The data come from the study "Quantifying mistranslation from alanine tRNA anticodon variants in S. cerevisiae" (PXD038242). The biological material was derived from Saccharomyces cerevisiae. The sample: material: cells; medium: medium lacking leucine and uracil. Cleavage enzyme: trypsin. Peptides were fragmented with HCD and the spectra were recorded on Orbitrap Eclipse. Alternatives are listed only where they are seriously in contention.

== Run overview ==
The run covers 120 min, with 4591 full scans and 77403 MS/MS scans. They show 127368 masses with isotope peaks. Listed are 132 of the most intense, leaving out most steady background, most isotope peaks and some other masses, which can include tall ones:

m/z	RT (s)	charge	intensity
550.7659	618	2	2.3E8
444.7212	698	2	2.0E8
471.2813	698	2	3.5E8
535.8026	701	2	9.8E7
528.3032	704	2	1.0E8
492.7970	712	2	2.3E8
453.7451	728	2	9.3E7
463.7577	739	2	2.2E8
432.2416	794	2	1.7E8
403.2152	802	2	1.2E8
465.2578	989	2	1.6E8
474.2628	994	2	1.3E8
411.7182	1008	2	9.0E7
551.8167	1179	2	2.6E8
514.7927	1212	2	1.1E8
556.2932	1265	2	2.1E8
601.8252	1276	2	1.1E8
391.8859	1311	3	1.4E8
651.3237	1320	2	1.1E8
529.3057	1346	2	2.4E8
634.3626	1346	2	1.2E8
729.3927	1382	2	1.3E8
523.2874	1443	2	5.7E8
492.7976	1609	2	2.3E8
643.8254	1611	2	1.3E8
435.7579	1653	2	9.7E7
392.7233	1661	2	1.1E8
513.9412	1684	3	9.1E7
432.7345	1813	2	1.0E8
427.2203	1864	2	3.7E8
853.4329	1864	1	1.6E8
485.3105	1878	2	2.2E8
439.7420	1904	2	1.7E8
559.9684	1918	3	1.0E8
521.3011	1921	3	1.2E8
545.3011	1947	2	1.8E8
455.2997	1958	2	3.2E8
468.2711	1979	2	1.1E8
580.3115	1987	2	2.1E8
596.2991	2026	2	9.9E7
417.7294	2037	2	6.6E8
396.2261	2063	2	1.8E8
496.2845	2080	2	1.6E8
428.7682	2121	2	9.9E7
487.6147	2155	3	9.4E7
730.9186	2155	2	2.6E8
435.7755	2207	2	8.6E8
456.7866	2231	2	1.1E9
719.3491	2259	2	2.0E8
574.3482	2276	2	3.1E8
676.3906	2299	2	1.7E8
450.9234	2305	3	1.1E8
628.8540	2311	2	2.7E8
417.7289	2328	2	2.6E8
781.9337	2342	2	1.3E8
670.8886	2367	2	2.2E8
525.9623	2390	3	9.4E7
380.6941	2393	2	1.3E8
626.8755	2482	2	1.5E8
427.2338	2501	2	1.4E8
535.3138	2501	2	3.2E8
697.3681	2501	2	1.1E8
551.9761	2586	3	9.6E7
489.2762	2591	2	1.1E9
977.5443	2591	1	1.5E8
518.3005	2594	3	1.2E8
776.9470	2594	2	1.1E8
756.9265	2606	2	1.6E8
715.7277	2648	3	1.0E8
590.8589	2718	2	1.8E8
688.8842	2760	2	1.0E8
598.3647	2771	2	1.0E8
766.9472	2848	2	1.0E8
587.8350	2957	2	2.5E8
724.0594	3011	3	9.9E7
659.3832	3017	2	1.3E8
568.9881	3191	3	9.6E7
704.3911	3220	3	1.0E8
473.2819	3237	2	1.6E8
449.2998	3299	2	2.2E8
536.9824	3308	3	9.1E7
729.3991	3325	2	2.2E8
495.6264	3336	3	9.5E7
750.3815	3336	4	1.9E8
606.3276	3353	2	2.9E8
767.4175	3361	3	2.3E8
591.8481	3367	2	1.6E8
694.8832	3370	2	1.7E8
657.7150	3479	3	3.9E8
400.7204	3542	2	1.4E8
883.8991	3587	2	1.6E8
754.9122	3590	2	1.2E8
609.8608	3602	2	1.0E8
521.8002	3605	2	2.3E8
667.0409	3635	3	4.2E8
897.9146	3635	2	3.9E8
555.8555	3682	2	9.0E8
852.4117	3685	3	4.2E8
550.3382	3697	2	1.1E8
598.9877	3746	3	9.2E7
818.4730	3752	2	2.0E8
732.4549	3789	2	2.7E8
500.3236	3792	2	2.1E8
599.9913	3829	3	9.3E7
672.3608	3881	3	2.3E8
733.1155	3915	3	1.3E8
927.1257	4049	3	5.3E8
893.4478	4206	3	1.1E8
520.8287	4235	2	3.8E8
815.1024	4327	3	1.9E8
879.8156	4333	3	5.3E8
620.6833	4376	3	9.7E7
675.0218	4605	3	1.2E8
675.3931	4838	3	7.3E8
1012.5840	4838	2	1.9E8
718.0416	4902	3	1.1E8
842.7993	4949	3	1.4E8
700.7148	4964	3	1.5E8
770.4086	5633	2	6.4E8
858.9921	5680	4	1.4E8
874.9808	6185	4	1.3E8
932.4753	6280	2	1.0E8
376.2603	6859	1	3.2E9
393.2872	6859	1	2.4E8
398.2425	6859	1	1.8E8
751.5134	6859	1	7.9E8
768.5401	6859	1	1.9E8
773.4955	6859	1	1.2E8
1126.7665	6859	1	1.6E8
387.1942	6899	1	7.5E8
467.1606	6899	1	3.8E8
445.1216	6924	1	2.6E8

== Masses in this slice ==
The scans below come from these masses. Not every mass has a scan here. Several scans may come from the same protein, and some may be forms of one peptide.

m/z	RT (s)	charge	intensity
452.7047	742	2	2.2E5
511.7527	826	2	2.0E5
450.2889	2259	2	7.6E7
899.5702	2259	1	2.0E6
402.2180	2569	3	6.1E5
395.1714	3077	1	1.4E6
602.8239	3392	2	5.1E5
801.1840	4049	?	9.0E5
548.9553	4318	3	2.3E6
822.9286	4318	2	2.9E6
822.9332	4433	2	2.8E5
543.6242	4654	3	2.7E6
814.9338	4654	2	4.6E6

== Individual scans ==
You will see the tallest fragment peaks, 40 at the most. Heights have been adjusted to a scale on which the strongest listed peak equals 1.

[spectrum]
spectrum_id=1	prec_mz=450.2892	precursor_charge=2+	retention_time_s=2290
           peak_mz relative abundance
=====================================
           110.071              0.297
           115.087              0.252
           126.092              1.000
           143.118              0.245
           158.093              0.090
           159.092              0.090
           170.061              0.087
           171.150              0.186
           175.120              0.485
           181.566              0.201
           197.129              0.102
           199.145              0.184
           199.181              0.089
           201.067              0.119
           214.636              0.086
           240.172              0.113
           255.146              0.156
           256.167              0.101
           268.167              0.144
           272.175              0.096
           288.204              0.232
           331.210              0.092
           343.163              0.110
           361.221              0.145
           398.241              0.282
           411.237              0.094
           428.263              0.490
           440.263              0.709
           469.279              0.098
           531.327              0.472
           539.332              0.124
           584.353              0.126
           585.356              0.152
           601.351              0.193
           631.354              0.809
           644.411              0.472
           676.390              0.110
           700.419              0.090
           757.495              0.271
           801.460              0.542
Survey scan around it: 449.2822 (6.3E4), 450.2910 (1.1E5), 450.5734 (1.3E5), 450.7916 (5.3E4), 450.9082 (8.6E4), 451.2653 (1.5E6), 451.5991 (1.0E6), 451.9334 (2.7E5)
Candidate: AALLK(+42.01)SVR (prob. 99%)
From: Asparagine--tRNA ligase, cytoplasmic (DED81, P38707)
Peak annotations: imm. K(ac)-NH3 126.092, y1 175.120, y4 531.327, y5 644.411, y6 757.495, a2 115.087, imm. K(ac) 143.118, y3 361.221, b3 256.167, y1-NH3 158.093

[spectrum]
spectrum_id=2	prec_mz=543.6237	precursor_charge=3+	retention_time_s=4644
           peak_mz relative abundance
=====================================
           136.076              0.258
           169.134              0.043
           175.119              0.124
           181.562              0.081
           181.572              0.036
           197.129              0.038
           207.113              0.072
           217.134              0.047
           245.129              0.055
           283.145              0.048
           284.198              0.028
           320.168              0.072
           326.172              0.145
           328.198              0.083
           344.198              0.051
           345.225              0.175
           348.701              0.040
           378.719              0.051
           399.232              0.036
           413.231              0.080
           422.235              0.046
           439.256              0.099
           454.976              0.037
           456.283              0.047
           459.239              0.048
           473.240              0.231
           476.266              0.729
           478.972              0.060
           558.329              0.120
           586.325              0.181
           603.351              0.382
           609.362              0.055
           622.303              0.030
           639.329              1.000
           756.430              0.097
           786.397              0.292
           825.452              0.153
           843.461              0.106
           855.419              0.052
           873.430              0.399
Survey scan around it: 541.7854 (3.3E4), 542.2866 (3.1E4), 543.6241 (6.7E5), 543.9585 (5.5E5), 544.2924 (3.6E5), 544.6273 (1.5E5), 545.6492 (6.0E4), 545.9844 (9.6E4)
Candidate: FPVEIK(+42.01)SFYMK(+42.01)R (prob. 90%)
From: Asparagine--tRNA ligase, cytoplasmic (DED81, P38707)
Peak annotations: y4 639.329, y3 476.266, y6 873.430, y5 786.397, imm. Y 136.076, b4 473.240, b5 586.325, y2 345.225, b7-H2O 825.452, int PVE 326.172, y1 175.119, a5 558.329, b7 843.461, int PVEI 439.256, b6 756.430, y2-NH3 328.198, b7-H2O^2 413.231, y4^2 320.168, int PVEIK(+42.01) 609.362, b2 245.129, y6-H2O 855.419, b6^2 378.719, b3 344.198, y3-NH3 459.239, a2 217.134, b7^2 422.235, int PV-CO 169.134, int PV 197.129, y4-NH3 622.303, int IK(+42.01) 284.198

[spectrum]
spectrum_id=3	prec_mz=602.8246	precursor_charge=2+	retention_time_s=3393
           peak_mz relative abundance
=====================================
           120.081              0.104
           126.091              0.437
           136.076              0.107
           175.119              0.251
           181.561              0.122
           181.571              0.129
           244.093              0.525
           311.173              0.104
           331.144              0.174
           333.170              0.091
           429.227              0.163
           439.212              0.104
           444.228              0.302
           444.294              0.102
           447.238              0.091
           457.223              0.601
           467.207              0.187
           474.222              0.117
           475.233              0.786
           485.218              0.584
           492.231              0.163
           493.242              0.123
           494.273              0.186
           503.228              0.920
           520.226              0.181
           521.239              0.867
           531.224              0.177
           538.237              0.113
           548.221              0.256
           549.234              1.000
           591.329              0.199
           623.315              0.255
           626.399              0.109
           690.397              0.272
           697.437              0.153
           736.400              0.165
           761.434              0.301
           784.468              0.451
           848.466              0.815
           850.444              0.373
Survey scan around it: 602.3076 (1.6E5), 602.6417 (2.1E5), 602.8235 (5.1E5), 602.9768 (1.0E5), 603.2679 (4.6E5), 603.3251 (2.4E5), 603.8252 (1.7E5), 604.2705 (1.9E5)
Candidate: GDALSAVM(+15.99)K(+42.01)VR (prob. 99%)
From: Asparagine--tRNA ligase, cytoplasmic (DED81, P38707)
Peak annotations: y7 848.466, b9-H2O^2 457.223, b3 244.093, y7-CH4SO 784.468, imm. K(ac)-NH3 126.091, y6 761.434, y5 690.397, y1 175.119, y4 591.329, y6-CH4SO 697.437, y5-CH4SO 626.399, y3 444.294

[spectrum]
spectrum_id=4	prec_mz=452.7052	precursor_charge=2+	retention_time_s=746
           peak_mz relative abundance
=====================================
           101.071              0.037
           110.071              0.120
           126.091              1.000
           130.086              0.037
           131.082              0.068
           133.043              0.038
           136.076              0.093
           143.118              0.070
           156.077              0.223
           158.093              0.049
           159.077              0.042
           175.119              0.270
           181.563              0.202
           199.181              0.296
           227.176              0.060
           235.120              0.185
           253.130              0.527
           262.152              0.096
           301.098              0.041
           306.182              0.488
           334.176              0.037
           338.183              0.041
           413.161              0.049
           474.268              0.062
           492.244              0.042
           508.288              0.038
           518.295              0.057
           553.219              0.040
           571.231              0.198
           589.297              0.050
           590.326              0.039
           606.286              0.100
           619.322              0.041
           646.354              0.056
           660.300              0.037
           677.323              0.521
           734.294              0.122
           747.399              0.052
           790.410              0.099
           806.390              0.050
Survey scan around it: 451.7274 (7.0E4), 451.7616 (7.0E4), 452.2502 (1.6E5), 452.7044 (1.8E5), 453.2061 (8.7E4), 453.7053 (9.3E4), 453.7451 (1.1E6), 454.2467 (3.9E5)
Candidate: K(+42.01)YGTC(+57.02)PH (prob. 99%)
From: Asparagine--tRNA ligase, cytoplasmic (DED81, P38707)
Peak annotations: imm. K(ac)-NH3 126.091, y2 253.130, a2 306.182, y1 156.077, y5 571.231, y2-H2O 235.120, y6 734.294, imm. H 110.071, imm. Y 136.076, a1 143.118, y3 413.161, b4 492.244, y5-H2O 553.219, imm. C(cam) 133.043, b2 334.176

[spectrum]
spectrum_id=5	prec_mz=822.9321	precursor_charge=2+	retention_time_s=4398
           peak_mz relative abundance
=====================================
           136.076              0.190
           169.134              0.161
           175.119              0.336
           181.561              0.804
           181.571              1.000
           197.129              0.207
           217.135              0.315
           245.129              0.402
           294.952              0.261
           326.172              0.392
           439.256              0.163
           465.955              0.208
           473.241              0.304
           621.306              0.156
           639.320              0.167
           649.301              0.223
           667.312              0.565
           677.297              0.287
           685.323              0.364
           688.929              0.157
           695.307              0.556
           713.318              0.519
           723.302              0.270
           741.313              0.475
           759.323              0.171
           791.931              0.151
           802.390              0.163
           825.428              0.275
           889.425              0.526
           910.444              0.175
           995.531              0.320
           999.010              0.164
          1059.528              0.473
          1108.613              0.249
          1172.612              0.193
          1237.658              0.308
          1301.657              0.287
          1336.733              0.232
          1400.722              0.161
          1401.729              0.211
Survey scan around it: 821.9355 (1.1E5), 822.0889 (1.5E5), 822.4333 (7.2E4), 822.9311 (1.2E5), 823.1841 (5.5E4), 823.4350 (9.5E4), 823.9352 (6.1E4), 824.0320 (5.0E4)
Compared with scan 2, this peptide measures about 16.00 Da heavier. Recurring here: that scan's b2, b4 and y1. Shifted by that mass: that scan's y5 to 802.390, y6 to 889.425.
Candidate: FPVEIK(+42.01)SFYM(+15.99)K(+42.01)R (prob. 90%)
From: Asparagine--tRNA ligase, cytoplasmic (DED81, P38707)
Peak annotations: y6 889.425, y7 1059.528, b2 245.129, int PVE 326.172, y1 175.119, y7-CH4SO 995.531, a2 217.135, y9-CH4SO 1237.658, b4 473.241, y9 1301.657, y6-CH4SO 825.428, y8-CH4SO 1108.613, y10-CH4SO 1336.733, y10 iso1 1401.729, y8 1172.612, imm. Y 136.076, y5 802.390, int PVEI 439.256, y10 1400.722

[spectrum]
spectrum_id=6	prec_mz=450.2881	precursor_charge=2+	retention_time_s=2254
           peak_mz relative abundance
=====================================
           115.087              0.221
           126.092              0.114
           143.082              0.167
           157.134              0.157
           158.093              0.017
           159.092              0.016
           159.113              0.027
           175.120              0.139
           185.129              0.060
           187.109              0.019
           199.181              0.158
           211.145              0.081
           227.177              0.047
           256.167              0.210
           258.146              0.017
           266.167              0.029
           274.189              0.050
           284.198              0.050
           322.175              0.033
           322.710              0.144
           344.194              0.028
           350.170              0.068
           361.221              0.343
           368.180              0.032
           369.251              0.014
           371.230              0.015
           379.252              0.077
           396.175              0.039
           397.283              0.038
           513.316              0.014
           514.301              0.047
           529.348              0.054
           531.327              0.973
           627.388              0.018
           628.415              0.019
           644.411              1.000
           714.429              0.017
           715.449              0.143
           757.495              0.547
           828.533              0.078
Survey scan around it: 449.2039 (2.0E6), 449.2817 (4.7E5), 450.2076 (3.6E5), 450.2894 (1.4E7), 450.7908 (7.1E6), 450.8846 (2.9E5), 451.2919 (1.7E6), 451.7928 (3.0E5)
Same precursor as scan 1. The peaks in common include scan 1's b3, y1, y3, y4, y5 and y6.
Candidate: AALLK(+42.01)SVR (prob. 99%)
From: Asparagine--tRNA ligase, cytoplasmic (DED81, P38707)
Peak annotations: y5 644.411, y4 531.327, y6 757.495, y3 361.221, a2 115.087, b3 256.167, b2 143.082, int LL-CO 199.181, int AL-CO 157.134, y5^2 322.710, y1 175.120, imm. K(ac)-NH3 126.092, y7 828.533, y6^2 379.252, int AL 185.129, y2 274.189, int LK(+42.01) 284.198, int LL 227.177, y4-NH3 514.301, int LLK(+42.01) 397.283, y4^2 266.167, y3-NH3 344.194, int SV-CO 159.113, int SV 187.109, y5-NH3 627.388, int K(+42.01)S 258.146, y1-NH3 158.093, int LK(+42.01)S 371.230, b4 369.251, y4-H2O 513.316

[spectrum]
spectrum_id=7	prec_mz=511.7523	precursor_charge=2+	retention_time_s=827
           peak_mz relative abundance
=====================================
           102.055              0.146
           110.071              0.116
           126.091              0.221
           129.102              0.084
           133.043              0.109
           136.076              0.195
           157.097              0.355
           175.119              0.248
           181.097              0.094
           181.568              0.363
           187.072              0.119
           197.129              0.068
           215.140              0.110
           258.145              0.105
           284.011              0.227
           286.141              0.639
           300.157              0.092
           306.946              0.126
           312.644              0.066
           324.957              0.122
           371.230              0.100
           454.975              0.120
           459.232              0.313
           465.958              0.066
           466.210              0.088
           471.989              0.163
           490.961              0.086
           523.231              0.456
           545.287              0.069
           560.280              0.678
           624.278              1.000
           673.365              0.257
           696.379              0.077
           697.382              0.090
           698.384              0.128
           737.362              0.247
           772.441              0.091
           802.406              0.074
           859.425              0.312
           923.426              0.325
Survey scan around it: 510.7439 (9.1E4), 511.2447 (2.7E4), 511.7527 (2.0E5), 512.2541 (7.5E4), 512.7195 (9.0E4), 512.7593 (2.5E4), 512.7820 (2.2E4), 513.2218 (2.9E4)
Candidate: VGEITGGSM(+15.99)R (prob. 99%)
From: Asparagine--tRNA ligase, cytoplasmic (DED81, P38707)
Peak annotations: y6 624.278, y6-CH4SO 560.280, b3 286.141, y5 523.231, b2 157.097, y9 923.426, y5-CH4SO 459.232, y9-CH4SO 859.425, y7-CH4SO 673.365, y1 175.119, y7 737.362, imm. E 102.055, int GE 187.072, int IT 215.140, a3 258.145, int GEI 300.157, y4 466.210, a2 129.102, y8-CH4SO 802.406, int IT-H2O 197.129, y6^2 312.644

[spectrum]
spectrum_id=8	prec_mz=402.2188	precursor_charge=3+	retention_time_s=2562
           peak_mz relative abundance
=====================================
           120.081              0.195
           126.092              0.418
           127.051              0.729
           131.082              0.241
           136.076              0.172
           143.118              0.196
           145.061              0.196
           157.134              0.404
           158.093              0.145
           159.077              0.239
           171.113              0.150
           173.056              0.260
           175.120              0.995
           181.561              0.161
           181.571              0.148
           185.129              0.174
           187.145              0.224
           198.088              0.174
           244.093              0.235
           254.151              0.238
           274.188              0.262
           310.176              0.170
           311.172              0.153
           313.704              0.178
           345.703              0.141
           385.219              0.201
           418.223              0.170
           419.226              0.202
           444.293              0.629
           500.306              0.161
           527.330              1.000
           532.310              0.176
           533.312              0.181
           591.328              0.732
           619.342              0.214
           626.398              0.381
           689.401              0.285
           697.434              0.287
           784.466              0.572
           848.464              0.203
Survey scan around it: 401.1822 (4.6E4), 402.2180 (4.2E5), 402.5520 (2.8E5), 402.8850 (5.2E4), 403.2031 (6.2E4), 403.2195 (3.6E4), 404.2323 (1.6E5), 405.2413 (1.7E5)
Same neutral mass as scan 3, in a different charge state, but 14 min earlier. Shared peaks include that scan's b3, y1, y3, y4 and y7.
Candidate: GDALSAVM(+15.99)K(+42.01)VR (prob. 99%)
From: Asparagine--tRNA ligase, cytoplasmic (DED81, P38707)
Peak annotations: y4-CH4SO 527.330, y1 175.120, y4 591.328, y3 444.293, y7-CH4SO 784.466, imm. K(ac)-NH3 126.092, y5-CH4SO 626.398, y6-CH4SO 697.434, y2 274.188, b2 173.056, b3 244.093, y7 848.464, a2 145.061, imm. K(ac) 143.118, y5-CH4SO^2 313.704, y1-NH3 158.093, y5^2 345.703

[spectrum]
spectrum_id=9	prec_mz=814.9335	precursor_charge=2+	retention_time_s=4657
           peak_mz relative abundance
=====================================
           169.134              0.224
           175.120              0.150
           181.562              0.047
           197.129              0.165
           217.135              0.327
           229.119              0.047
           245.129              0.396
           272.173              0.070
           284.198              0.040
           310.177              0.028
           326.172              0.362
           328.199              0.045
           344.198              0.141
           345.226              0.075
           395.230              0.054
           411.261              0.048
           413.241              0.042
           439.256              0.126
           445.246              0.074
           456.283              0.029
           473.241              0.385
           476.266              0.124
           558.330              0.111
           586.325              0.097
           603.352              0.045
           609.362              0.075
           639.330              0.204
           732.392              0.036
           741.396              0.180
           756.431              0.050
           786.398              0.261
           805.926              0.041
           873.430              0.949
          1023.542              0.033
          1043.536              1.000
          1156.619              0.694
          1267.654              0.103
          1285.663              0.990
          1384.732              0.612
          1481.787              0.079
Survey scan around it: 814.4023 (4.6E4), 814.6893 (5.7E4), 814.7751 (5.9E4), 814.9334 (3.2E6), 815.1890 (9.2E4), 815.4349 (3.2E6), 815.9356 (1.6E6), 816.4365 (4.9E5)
Same neutral mass as scan 2, at another charge and at about the same time. Shared peaks include that scan's b5, b6, y1, y2, y3, y4, y5 and y6.
Candidate: FPVEIK(+42.01)SFYMK(+42.01)R (prob. 90%)
From: Asparagine--tRNA ligase, cytoplasmic (DED81, P38707)
Peak annotations: y7 1043.536, y9 1285.663, y6 873.430, y8 1156.619, y10 1384.732, b2 245.129, b4 473.241, int PVE 326.172, a2 217.135, y5 786.398, int PV-CO 169.134, y4 639.330, y11^2 741.396, int PV 197.129, y1 175.120, b3 344.198, int PVEI 439.256, y3 476.266, a5 558.330, y9-H2O 1267.654, b5 586.325, y11 1481.787, int PVEIK(+42.01) 609.362, y2 345.226, a4 445.246, int EIK(+42.01)-H2O 395.230, b6 756.431, int VE 229.119, y2-NH3 328.199, int EIK(+42.01) 413.241, prec-H2O^2 805.926, int IK(+42.01) 284.198, y11-H2O^2 732.392

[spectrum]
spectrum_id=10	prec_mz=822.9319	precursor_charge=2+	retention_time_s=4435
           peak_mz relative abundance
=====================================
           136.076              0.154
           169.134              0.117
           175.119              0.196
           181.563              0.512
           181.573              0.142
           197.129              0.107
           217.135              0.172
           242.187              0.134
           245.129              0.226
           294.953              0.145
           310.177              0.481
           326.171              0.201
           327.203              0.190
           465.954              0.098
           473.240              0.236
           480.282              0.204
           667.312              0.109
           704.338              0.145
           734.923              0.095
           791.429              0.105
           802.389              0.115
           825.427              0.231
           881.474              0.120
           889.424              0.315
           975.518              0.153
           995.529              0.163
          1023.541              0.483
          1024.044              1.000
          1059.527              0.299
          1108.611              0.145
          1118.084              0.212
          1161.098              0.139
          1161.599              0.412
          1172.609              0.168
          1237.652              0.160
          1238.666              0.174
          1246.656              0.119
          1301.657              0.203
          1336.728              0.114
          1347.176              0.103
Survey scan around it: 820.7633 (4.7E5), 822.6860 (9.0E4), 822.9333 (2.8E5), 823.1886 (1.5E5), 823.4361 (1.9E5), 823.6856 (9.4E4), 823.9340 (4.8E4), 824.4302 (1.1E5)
The same precursor as scan 5. The peaks in common include that scan's b2, b4, y1, y5, y6, y7, y8 and y9.
Candidate: FPVEIK(+42.01)SFYM(+15.99)K(+42.01)R (prob. 90%)
From: Asparagine--tRNA ligase, cytoplasmic (DED81, P38707)
Peak annotations: y6 889.424, y7 1059.527, b4 473.240, y6-CH4SO 825.427, b2 245.129, y9 1301.657, int PVE 326.171, y1 175.119, y9-CH4SO iso1 1238.666, a2 217.135, y8 1172.609, y7-CH4SO 995.529, y9-CH4SO 1237.652, imm. Y 136.076, y8-CH4SO 1108.611, y5 802.389, y10-CH4SO 1336.728

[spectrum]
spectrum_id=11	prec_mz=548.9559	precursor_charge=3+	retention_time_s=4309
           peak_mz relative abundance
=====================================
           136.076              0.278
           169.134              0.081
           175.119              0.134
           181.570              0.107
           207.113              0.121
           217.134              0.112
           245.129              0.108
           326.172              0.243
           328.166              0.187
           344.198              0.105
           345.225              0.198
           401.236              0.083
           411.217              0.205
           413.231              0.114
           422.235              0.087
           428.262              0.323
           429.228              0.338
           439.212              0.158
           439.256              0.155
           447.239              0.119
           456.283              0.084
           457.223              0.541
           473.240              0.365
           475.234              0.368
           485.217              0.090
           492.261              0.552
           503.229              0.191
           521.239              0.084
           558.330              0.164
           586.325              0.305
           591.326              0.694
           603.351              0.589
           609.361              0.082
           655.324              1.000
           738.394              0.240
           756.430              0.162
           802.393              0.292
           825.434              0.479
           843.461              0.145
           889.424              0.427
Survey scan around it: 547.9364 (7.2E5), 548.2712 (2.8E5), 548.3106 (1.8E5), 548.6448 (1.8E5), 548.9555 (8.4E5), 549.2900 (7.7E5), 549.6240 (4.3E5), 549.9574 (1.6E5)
Same neutral mass as scan 10, at another charge, but 2 min earlier. Shared peaks include that scan's b2, b4, y1, y5 and y6.
Candidate: FPVEIK(+42.01)SFYM(+15.99)K(+42.01)R (prob. 90%)
From: Asparagine--tRNA ligase, cytoplasmic (DED81, P38707)
Peak annotations: y4 655.324, y4-CH4SO 591.326, y3 492.261, y6 889.424, y3-NH3 475.234, b4 473.240, y3-CH4SO 428.262, b5 586.325, y5 802.393, imm. Y 136.076, int PVE 326.172, y5-CH4SO 738.394, y2 345.225, y4^2 328.166, a5 558.330, b6 756.430, int PVEI 439.256, b7 843.461, y1 175.119, b7-H2O^2 413.231, a2 217.134, b2 245.129, b3 344.198, b7^2 422.235, int PVEIK(+42.01) 609.361

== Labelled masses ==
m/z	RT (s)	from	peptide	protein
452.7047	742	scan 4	K(+42.01)YGTC(+57.02)PH	DED81
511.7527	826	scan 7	VGEITGGSM(+15.99)R	DED81
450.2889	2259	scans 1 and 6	AALLK(+42.01)SVR	DED81
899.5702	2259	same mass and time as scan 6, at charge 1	AALLK(+42.01)SVR	DED81
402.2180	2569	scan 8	GDALSAVM(+15.99)K(+42.01)VR	DED81
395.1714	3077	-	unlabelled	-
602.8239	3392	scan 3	GDALSAVM(+15.99)K(+42.01)VR	DED81
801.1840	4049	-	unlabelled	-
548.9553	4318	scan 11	FPVEIK(+42.01)SFYM(+15.99)K(+42.01)R	DED81
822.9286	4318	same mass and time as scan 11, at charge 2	FPVEIK(+42.01)SFYM(+15.99)K(+42.01)R	DED81
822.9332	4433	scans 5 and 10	FPVEIK(+42.01)SFYM(+15.99)K(+42.01)R	DED81
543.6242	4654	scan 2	FPVEIK(+42.01)SFYMK(+42.01)R	DED81
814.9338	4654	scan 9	FPVEIK(+42.01)SFYMK(+42.01)R	DED81

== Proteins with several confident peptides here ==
- Scans 1, 2, 3, 4, 5, 6, 7, 8, 9, 10 and 11: 5 peptides of Asparagine--tRNA ligase, cytoplasmic (DED81, P38707). These scans cover residues 244-262, 446-457, 475-484 and 513-519 of its 554 residues.